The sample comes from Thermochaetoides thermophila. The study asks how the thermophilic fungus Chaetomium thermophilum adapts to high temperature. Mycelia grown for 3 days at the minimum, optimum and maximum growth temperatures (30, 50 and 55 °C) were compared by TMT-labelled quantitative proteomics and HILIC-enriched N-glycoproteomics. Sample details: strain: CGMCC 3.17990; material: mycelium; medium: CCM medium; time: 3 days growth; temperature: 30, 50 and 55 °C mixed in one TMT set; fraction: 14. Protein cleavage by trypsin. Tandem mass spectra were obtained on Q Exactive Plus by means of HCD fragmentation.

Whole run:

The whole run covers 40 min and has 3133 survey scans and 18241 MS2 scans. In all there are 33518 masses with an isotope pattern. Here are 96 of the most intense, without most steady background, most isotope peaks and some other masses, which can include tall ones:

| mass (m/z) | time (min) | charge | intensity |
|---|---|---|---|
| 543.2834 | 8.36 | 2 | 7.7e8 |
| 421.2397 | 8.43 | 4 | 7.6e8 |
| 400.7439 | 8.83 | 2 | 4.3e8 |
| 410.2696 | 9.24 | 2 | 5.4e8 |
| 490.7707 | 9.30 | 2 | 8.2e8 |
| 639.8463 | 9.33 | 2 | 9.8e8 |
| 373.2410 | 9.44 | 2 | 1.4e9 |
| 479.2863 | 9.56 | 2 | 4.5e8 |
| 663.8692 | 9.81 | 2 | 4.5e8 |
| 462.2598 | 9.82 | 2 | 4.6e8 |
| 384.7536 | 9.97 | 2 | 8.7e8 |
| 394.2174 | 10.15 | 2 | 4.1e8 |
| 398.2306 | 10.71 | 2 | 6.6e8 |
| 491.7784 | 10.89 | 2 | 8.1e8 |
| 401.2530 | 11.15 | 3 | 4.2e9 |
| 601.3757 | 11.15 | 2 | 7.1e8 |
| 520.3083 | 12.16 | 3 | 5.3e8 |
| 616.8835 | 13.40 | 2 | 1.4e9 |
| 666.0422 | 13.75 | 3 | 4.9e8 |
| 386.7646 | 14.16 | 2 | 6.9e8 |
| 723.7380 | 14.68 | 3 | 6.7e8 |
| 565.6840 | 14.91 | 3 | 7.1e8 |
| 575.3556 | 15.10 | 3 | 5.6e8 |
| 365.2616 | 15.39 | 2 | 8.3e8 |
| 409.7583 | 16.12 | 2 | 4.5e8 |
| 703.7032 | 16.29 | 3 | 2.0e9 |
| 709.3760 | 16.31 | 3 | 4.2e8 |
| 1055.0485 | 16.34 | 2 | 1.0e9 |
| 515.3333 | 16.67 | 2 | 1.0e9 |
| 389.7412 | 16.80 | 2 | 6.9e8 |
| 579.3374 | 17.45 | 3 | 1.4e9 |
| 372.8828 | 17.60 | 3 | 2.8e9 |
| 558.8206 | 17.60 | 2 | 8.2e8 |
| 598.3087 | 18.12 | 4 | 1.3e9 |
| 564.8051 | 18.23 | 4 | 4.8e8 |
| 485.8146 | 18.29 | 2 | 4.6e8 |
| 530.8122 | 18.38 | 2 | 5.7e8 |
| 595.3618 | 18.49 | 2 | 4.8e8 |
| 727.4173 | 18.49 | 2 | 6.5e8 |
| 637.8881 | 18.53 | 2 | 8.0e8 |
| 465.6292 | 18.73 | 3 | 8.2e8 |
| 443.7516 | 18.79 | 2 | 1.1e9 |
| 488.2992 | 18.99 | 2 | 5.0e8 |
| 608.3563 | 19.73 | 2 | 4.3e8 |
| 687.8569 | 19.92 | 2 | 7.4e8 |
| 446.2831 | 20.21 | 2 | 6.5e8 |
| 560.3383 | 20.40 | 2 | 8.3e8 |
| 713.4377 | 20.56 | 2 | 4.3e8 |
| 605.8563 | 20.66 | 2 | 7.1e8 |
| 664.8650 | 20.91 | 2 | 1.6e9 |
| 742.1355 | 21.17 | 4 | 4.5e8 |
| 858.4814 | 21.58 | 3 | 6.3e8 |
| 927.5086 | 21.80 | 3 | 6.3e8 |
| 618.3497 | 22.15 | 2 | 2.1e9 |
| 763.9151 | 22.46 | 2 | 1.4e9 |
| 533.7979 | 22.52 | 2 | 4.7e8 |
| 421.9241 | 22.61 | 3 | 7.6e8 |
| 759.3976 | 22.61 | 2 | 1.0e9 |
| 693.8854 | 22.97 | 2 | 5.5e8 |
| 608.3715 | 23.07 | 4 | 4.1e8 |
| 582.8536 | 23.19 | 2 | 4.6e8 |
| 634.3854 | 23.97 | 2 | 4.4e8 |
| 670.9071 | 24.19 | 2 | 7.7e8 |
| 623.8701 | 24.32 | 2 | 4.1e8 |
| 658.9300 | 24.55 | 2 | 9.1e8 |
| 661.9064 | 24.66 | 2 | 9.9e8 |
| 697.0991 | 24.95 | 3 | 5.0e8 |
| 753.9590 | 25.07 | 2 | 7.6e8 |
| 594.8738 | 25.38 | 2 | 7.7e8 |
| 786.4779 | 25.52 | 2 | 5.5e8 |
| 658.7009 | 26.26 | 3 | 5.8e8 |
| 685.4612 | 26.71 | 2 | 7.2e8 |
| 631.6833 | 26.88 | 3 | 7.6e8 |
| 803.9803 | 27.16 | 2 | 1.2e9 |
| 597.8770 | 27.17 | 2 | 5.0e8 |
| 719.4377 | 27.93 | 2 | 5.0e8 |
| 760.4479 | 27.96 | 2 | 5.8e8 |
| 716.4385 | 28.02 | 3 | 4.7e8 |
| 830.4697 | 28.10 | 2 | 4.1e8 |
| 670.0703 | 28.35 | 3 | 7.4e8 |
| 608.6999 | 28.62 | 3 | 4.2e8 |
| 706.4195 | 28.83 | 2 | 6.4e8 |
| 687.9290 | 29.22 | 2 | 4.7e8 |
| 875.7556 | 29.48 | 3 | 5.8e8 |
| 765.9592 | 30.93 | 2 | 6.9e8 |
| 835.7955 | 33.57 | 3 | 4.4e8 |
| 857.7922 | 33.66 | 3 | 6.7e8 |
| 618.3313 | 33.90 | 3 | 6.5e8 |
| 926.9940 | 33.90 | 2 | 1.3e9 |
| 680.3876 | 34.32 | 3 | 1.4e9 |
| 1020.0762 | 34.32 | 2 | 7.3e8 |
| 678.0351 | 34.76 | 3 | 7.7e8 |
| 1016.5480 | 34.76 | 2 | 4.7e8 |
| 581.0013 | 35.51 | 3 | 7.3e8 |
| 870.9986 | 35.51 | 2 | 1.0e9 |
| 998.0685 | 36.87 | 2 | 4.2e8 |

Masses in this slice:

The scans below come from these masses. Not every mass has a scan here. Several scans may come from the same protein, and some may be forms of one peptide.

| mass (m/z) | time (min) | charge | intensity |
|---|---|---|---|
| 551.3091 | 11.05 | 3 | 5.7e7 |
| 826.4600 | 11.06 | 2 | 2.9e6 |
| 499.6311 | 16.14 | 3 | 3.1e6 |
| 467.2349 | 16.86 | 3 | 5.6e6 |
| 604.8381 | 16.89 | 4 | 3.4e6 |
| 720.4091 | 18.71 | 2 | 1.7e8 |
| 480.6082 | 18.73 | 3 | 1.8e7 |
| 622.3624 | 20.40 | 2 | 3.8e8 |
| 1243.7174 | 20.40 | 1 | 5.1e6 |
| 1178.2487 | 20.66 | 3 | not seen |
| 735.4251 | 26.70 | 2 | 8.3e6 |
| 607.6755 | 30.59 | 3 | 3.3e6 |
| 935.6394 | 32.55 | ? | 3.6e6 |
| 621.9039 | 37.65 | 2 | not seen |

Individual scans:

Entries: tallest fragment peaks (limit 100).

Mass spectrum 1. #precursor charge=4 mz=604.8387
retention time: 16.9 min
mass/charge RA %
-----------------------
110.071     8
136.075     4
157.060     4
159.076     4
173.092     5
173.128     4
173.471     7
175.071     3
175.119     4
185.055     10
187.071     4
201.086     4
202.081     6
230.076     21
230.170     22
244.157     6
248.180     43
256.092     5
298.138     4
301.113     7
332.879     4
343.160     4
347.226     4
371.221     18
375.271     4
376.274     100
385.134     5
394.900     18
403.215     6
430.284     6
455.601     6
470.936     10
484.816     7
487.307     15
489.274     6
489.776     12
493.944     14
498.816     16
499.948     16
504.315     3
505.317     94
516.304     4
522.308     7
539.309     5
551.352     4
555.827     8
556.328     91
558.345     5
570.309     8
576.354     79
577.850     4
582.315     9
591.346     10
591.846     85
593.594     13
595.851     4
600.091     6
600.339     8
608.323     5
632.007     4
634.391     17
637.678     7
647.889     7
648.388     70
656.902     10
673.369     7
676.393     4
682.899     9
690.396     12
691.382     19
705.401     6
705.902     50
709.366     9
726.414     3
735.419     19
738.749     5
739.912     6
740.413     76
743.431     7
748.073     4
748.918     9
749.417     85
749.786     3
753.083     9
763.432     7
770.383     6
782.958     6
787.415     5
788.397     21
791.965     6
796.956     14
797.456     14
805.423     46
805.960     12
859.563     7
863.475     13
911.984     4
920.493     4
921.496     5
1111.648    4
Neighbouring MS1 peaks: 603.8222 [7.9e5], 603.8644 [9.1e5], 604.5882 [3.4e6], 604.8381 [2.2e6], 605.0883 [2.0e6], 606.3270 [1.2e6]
Peptide candidates: not identified

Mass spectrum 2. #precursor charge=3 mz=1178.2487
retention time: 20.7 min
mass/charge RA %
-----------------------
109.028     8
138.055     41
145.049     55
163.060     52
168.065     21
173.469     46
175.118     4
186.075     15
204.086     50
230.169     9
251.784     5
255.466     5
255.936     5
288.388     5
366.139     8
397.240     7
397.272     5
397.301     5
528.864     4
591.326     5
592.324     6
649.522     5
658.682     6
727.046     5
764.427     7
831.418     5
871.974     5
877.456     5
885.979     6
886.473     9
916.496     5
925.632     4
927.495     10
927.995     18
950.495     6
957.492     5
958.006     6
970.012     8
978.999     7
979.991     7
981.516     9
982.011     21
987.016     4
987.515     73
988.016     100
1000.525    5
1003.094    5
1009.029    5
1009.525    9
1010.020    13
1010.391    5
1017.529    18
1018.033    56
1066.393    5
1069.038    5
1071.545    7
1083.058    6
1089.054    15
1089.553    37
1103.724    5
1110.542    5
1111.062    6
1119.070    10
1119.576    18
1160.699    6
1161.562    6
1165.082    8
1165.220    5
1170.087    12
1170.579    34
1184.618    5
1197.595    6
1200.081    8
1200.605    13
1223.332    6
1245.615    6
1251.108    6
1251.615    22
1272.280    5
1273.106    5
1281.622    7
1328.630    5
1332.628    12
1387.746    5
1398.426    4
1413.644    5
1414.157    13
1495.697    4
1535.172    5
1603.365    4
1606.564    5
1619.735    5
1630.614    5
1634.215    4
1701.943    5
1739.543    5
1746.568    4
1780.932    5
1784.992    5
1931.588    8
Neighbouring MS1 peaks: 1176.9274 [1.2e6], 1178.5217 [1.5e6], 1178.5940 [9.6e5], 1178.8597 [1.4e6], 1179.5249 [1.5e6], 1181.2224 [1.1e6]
Peptide candidates: none found

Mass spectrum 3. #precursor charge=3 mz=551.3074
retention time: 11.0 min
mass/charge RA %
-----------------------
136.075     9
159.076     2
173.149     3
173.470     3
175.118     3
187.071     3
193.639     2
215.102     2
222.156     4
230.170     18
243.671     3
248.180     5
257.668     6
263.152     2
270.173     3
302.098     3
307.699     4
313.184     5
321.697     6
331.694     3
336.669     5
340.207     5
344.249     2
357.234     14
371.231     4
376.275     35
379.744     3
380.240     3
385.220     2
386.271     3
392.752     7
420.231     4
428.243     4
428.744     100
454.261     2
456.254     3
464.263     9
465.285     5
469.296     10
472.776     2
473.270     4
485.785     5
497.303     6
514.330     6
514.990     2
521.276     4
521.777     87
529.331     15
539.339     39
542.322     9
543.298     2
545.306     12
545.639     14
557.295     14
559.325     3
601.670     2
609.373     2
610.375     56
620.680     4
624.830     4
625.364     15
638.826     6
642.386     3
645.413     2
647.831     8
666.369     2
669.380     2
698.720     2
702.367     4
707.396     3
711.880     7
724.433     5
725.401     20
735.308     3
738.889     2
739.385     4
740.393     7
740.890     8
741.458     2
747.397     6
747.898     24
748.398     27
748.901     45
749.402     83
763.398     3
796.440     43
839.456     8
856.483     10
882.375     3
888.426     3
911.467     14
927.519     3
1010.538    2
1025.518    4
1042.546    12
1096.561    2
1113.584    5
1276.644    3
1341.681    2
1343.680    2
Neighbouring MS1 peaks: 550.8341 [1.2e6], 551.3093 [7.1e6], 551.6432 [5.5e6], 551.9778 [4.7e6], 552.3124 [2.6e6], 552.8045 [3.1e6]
Peptide candidates:
1. (tmt)-RQQVDADAYK(tmt) (99%)
Peak assignments:
Imm-Y	136.08
int(DA-CO)	159.08
int(DA)	187.07
b1++	193.64
int(VD)	215.10
whole tag	230.17
b2++	257.67
y2++	270.17
int(DAD)	302.10
b3-NH3++	313.18
b3++	321.70
b4++	371.23
y1	376.28
b1	386.27
b5-NH3++	420.23
b5++	428.74
b6++	464.26
b2-NH3	497.30
b2	514.33
b7++	521.78
y2	539.34
precursor-H2O+++	545.31
precursor-NH3+++	545.64
b8++	557.30
y3	610.38
b3-NH3	625.36
b9++	638.83
b3	642.39
y4-H2O	707.40
b4-NH3	724.43
y4	725.40
b4	741.46
y5	796.44
b5-NH3	839.46
b5	856.48
y6	911.47
b6	927.52
y7	1010.54
b7-NH3	1025.52
b7	1042.55
b8-NH3	1096.56
b8	1113.58
b9	1276.64

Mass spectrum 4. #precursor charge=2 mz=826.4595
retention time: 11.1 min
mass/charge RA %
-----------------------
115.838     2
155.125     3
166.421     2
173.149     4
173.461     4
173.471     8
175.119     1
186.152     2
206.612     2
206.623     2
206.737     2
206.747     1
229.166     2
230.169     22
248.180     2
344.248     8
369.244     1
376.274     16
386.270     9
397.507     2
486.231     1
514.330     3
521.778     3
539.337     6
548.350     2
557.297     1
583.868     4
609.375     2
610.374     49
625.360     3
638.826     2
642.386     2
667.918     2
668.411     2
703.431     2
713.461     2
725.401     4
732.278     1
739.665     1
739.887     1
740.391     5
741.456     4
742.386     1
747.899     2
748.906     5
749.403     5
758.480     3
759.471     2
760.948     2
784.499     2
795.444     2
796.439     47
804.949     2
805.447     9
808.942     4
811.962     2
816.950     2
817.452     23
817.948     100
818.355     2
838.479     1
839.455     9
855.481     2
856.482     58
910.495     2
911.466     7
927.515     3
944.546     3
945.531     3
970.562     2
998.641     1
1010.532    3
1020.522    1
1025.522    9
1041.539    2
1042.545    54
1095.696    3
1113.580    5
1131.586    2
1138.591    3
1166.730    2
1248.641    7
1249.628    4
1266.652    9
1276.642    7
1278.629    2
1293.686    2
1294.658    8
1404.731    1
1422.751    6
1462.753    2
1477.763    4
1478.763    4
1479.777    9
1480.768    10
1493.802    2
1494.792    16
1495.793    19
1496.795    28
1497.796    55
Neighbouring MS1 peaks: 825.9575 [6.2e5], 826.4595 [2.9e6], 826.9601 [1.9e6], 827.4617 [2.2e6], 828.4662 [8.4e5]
The same neutral mass as scan 3, at another charge and at about the same time. Recurring here: scan 3's b9++, y1, y2, y3, y4, y5, y6 and y7.
Peptide candidates:
1. (tmt)-RQQVDADAYK(tmt) (99%)
Peak assignments:
whole tag	230.17
y1	376.27
b1	386.27
b2	514.33
b7++	521.78
y2	539.34
b8++	557.30
y3	610.37
b3-NH3	625.36
b9++	638.83
b3	642.39
a4	713.46
y4	725.40
b4	741.46
y5	796.44
precursor-H2O++	817.45
precursor-NH3++	817.95
b5-H2O	838.48
b5-NH3	839.46
b5	856.48
b6-NH3	910.50
y6	911.47
b6	927.52
y7	1010.53
b7-NH3	1025.52
b7	1042.55
b8	1113.58
y8	1138.59
y9-H2O	1248.64
y9-NH3	1249.63
y9	1266.65
b9	1276.64

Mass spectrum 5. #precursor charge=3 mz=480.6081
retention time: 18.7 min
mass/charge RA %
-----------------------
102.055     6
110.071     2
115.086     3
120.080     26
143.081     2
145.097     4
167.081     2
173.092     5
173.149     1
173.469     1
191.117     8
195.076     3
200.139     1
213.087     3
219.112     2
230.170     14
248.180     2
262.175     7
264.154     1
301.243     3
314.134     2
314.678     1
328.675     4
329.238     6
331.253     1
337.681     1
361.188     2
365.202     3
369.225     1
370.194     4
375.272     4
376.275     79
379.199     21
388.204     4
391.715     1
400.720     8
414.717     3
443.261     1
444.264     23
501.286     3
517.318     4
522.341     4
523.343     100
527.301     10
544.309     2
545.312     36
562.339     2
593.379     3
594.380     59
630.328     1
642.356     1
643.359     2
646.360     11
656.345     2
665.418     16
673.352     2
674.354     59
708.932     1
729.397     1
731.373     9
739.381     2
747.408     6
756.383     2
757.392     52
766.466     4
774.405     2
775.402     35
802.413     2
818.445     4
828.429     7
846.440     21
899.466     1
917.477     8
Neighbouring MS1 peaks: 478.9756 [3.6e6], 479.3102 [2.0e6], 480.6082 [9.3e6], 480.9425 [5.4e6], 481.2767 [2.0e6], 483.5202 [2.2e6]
Peptide candidates:
1. (tmt)-VDTETAAFK(tmt) (99%)
Peak assignments:
Imm-E	102.06
int(AA-CO)	115.09
Imm-F	120.08
int(AA)	143.08
int(TA-CO)	145.10
int(TA)	173.09
int(AF-CO)	191.12
int(AF)	219.11
whole tag	230.17
y2++	262.18
a1	301.24
b1	329.24
y1	376.28
b2	444.26
a3	517.32
y2	523.34
b3-H2O	527.30
b3	545.31
y3	594.38
a4	646.36
b4-H2O	656.35
y4	665.42
b4	674.35
a5	747.41
b5-H2O	757.39
y5	766.47
b5	775.40
a6	818.45
b6-H2O	828.43
b6	846.44
b7-H2O	899.47
b7	917.48

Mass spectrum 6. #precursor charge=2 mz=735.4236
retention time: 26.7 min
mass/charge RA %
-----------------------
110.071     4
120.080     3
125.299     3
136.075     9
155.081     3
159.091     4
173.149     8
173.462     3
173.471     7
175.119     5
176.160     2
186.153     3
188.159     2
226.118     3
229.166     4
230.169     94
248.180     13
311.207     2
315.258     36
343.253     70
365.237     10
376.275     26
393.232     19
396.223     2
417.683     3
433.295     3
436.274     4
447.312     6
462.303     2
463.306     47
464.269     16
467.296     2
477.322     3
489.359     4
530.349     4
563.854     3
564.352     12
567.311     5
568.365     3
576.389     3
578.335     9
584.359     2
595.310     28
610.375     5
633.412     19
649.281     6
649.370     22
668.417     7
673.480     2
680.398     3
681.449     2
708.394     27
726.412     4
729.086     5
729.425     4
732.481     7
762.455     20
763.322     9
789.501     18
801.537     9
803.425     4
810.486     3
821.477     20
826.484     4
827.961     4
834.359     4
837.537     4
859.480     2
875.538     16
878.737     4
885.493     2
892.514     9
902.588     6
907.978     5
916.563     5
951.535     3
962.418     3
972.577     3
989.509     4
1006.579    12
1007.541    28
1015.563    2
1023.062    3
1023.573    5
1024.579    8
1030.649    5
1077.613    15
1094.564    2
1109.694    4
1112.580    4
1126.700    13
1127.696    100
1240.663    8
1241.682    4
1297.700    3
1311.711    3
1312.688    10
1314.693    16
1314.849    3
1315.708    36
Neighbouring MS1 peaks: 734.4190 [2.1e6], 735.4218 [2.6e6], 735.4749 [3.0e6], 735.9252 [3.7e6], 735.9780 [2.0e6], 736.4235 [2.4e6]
Peptide candidates:
1. (tmt)-YAMLLADSK(tmt) (99%)
Peak assignments:
Imm-Y	136.08
whole tag	230.17
a1	365.24
y1	376.28
b1	393.23
a2	436.27
y2	463.31
b2	464.27
a3	567.31
y3	578.34
b3	595.31
y4	649.37
a4	680.40
b4	708.39
precursor-H2O++	726.41
y5	762.46
b5	821.48
y6	875.54
b6	892.51
y7	1006.58
b7	1007.54
y8	1077.61
b8	1094.56
Looks chimeric with: (tmt)-IPGALGVGLSK(tmt)/2 at m/z 735.47, with b4 568.37, y3 576.39, y4 633.41, b5 681.45, y5 732.48, y6 789.50, b7 837.54, y7 902.59, y9 1030.65, y10 1127.70

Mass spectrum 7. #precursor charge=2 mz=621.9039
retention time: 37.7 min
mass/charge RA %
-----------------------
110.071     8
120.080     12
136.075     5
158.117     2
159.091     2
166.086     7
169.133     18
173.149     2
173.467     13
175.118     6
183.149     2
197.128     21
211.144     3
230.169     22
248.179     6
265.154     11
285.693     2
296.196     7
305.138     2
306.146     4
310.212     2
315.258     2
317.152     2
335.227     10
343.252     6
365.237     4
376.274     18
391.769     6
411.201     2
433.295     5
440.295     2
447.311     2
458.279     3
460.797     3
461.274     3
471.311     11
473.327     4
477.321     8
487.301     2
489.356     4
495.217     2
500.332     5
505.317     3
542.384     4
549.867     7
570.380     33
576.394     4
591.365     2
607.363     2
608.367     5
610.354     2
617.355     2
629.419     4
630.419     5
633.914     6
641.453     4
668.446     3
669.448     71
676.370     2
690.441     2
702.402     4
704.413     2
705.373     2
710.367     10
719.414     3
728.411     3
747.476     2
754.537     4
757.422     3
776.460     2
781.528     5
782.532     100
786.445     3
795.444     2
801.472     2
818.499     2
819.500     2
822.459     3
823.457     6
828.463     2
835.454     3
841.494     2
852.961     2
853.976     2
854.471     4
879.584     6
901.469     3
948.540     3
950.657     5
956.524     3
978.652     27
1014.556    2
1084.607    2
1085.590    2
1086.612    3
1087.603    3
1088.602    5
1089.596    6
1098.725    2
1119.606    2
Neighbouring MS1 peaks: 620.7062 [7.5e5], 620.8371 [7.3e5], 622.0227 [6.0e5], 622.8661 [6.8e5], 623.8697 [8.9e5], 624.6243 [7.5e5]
Peptide candidates:
1. (tmt)-LQVVLPVVF (99%)
Peak assignments:
Imm-F	120.08
y1	166.09
int(PV-CO)	169.13
int(LP-CO)	183.15
int(PV)	197.13
int(LP)	211.14
whole tag	230.17
y2	265.15
int(PVV)	296.20
int(VLP)	310.21
a1	315.26
b1	343.25
y4	461.27
b2	471.31
a3	542.38
b3	570.38
a4	641.45
b4	669.45
a5	754.54
b5	782.53
b6	879.58
a7	950.66
b7	978.65

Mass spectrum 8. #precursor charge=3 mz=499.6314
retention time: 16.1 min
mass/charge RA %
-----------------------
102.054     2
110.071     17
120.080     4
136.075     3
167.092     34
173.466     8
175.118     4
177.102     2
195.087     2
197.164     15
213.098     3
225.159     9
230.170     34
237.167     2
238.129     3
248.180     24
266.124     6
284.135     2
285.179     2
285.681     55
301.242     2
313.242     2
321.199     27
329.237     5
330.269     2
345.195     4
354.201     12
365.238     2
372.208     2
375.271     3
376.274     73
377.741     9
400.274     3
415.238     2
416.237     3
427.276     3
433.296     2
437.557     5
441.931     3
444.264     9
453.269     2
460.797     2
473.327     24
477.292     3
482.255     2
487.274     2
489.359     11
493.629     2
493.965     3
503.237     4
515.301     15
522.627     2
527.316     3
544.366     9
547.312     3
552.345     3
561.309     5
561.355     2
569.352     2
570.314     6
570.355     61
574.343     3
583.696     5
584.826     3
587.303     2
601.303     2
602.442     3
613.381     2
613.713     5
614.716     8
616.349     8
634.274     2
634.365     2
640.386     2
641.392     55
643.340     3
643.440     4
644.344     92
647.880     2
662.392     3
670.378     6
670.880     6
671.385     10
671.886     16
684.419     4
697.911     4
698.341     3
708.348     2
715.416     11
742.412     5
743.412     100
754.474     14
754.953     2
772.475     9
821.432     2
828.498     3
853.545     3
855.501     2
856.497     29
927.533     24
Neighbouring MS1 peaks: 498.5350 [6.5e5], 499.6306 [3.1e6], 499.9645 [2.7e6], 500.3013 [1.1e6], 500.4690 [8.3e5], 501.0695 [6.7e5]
Peptide candidates:
1. (tmt)-VDAEVIAH(cam)K(tmt) (90%)
Peak assignments:
Imm-E	102.05
Imm-H	110.07
whole tag	230.17
int(AH(cam)-CO)	238.13
int(AH(cam))	266.12
y2++	285.68
a1	301.24
y3++	321.20
b1	329.24
y1	376.27
y4++	377.74
y5++	427.28
b2	444.26
precursor-H2O+++	493.63
precursor-H2O+++ isotope	493.97
b3	515.30
y7++	527.32
y2-H2O	552.35
b8++	561.31
y2	570.36
y8++	584.83
a4	616.35
y3	641.39
b4	644.34
a5	715.42
b5	743.41
y4	754.47
a6	828.50
y5	853.55
b6	856.50
b7	927.53

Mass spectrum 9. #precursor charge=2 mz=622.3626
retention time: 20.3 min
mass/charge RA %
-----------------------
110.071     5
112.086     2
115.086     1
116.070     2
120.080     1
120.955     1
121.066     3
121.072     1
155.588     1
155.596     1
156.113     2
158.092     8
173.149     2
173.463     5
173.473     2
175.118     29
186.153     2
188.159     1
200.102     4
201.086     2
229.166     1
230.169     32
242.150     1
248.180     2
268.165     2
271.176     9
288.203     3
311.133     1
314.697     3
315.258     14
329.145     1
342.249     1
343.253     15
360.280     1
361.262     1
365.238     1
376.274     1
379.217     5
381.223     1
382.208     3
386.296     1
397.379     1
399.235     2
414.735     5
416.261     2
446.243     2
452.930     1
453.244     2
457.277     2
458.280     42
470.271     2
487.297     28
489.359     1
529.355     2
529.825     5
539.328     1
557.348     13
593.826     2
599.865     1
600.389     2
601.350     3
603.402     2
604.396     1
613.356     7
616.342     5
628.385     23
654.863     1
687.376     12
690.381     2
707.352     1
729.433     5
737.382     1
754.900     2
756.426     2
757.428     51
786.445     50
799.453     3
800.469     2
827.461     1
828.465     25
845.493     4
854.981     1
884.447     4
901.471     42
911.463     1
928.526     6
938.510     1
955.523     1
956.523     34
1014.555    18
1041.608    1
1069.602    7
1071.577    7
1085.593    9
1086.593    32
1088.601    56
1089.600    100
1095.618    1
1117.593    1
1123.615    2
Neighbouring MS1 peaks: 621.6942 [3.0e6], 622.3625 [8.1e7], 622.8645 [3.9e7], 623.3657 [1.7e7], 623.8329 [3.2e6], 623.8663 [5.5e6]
Peptide candidates:
1. (tmt)-IDVAEAQLR (99%)
Peak assignments:
Imm-R-NH3	112.09
y1-NH3	158.09
y1	175.12
int(AQ)	200.10
int(AE)	201.09
whole tag	230.17
int(QL)	242.15
y2-NH3	271.18
y2	288.20
int(EAQ-H2O)	311.13
a1	315.26
int(EAQ)	329.15
b1	343.25
y3-NH3	399.24
y3	416.26
b2	458.28
y4-NH3	470.27
y4	487.30
a3	529.36
b3	557.35
a4	600.39
precursor-H2O++	613.36
y5	616.34
b4	628.39
y6	687.38
a5	729.43
b5	757.43
y7	786.45
a6	800.47
b6	828.47
y8-NH3	884.45
y8	901.47
a7	928.53
b7-H2O	938.51
b7	956.52
a8	1041.61
b8	1069.60

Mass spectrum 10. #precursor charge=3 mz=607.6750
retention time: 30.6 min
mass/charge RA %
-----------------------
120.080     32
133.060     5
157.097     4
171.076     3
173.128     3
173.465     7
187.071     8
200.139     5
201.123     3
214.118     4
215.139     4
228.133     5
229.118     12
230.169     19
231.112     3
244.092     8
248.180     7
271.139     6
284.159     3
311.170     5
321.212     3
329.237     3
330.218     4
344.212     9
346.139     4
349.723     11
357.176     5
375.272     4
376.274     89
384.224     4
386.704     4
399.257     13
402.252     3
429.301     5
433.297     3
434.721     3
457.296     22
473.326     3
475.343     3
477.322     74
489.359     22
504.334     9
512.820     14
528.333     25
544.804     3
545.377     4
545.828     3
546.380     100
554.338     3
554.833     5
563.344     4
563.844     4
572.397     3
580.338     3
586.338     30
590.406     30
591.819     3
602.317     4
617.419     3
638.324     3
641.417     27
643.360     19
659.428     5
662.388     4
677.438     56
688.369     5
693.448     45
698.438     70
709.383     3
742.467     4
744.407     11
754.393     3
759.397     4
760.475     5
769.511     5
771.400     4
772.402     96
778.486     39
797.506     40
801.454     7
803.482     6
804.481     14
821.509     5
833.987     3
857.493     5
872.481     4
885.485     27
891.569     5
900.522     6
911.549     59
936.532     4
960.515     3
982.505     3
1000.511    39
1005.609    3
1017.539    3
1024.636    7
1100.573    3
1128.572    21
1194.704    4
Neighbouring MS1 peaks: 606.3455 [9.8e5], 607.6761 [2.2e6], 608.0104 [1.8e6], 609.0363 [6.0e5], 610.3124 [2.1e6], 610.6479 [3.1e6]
Peptide candidates:
1. (tmt)-NIQ(deam)GELDQFGLK(tmt) (99%)
Peak assignments:
Imm-F	120.08
int(Q(deam)G)	187.07
int(LD-CO)	201.12
int(LD)	229.12
whole tag	230.17
int(DQ)	244.09
b1	344.21
int(LDQ)	357.18
y1	376.27
a2	429.30
b2	457.30
y2	489.36
y3	546.38
b3	586.34
b4	643.36
y4	693.45
a5	744.41
b5-H2O	754.39
b5	772.40
y5-NH3	804.48
y5	821.51
a6	857.49
b6	885.49
y6	936.53
b7-H2O	982.51
b7	1000.51
a8	1100.57
b8	1128.57

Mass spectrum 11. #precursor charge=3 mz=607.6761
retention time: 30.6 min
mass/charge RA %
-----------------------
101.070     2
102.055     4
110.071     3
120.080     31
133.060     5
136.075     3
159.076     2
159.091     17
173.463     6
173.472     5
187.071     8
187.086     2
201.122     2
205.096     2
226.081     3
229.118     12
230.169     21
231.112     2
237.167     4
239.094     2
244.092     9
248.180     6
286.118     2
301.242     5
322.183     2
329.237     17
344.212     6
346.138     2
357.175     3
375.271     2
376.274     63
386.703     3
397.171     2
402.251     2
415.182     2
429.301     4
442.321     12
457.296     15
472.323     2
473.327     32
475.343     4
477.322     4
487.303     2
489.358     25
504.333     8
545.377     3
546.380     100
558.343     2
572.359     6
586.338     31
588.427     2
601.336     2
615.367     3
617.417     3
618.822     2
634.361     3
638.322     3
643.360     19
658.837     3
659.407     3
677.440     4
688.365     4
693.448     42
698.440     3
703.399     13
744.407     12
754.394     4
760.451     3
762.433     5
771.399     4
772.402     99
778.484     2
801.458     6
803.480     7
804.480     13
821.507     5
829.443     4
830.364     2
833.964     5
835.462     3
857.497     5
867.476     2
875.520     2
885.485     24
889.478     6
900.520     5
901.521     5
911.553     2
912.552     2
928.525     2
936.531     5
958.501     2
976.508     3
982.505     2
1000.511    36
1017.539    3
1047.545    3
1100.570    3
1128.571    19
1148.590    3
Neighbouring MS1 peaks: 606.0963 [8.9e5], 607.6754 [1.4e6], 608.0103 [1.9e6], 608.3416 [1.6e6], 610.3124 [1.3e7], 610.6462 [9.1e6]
The same precursor as scan 10 and at about the same time. The peaks in common include that scan's b7, b8, y1, y2, y3, y4, y5 and y6.
Peptide candidates:
1. (tmt)-NIQ(deam)GELDQFGLK(tmt) (99%)
Peak assignments:
Imm-Q	101.07
Imm-E	102.06
Imm-F	120.08
int(Q(deam)G-CO)	159.08
int(Q(deam)G)	187.07
int(LD-CO)	201.12
int(FG)	205.10
int(LD)	229.12
whole tag	230.17
int(DQ)	244.09
b1	344.21
int(LDQ)	357.18
y1	376.27
int(GELD)	415.18
a2	429.30
b2	457.30
y2	489.36
y3	546.38
a3	558.34
b3	586.34
a4	615.37
b4	643.36
y4	693.45
a5	744.41
b5-H2O	754.39
b5	772.40
y5-NH3	804.48
y5	821.51
b6-H2O	867.48
b6	885.49
y6	936.53
b7-H2O	982.51
b7	1000.51
a8	1100.57
b8	1128.57

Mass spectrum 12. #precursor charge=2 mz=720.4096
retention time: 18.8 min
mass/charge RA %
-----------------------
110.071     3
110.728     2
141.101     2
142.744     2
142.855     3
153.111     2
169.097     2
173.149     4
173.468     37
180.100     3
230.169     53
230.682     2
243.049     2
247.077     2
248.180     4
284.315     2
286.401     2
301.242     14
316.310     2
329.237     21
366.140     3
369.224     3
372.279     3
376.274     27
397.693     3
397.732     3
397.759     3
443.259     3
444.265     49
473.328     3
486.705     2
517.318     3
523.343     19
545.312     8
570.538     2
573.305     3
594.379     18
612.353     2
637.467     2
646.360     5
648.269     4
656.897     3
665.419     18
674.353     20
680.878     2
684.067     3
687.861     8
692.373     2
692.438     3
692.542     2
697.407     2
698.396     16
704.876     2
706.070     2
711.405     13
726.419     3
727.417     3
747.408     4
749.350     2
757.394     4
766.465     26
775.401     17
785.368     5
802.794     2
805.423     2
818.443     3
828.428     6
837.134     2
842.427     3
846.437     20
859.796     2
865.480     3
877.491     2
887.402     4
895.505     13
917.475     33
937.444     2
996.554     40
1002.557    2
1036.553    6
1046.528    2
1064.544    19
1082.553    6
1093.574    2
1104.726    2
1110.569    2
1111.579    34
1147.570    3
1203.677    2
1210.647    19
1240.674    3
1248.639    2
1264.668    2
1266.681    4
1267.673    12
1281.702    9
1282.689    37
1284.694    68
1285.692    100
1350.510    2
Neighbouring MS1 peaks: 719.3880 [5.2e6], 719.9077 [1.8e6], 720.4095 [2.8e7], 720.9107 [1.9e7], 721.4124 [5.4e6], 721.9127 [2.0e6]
The same neutral mass as scan 5, in a different charge state and at about the same time. The peaks in common include that scan's b5, b6, b7, y1, y2, y3, y4 and y5.
Peptide candidates:
1. (tmt)-VDTETAAFK(tmt) (99%)
Peak assignments:
whole tag	230.17
a1	301.24
b1	329.24
y1	376.27
b2	444.27
a3	517.32
y2	523.34
b3	545.31
y3	594.38
a4	646.36
y4	665.42
b4	674.35
precursor-H2O++	711.41
a5	747.41
b5-H2O	757.39
y5	766.47
b5	775.40
a6	818.44
b6-H2O	828.43
b6	846.44
y6-H2O	877.49
y6	895.51
b7	917.48
y7	996.55
a8	1036.55
b8-H2O	1046.53
b8	1064.54
y8-H2O	1093.57
y8	1111.58

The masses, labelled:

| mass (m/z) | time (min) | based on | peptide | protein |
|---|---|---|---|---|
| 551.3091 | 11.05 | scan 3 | (tmt)-RQQVDADAYK(tmt) | Band 7 domain-containing protein (G0S372) |
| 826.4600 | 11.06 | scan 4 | (tmt)-RQQVDADAYK(tmt) | Band 7 domain-containing protein (G0S372) |
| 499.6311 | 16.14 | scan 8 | (tmt)-VDAEVIAH(cam)K(tmt) | Band 7 domain-containing protein (G0S372) |
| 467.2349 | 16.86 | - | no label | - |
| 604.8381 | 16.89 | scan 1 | no label | - |
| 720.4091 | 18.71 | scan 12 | (tmt)-VDTETAAFK(tmt) | Band 7 domain-containing protein (G0S372) |
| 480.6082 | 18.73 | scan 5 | (tmt)-VDTETAAFK(tmt) | Band 7 domain-containing protein (G0S372) |
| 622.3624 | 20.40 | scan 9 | (tmt)-IDVAEAQLR | Band 7 domain-containing protein (G0S372) |
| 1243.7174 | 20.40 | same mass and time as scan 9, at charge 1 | (tmt)-IDVAEAQLR | Band 7 domain-containing protein (G0S372) |
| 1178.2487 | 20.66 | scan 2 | no label | - |
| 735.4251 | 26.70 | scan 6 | (tmt)-YAMLLADSK(tmt) | Band 7 domain-containing protein (G0S372) |
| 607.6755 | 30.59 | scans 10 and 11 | (tmt)-NIQ(deam)GELDQFGLK(tmt) | Band 7 domain-containing protein (G0S372) |
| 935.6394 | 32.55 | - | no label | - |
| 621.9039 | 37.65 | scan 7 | (tmt)-LQVVLPVVF | Band 7 domain-containing protein (G0S372) |

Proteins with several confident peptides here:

- Scans 3, 4, 5, 6, 7, 8, 9, 10, 11 and 12: 7 peptides of Band 7 domain-containing protein (CTHT_0019930, G0S372, Chaetomium thermophilum). These scans cover residues 60-68, 114-122, 175-186, 221-229, 364-373, 376-384 and 420-428 of its 582 residues.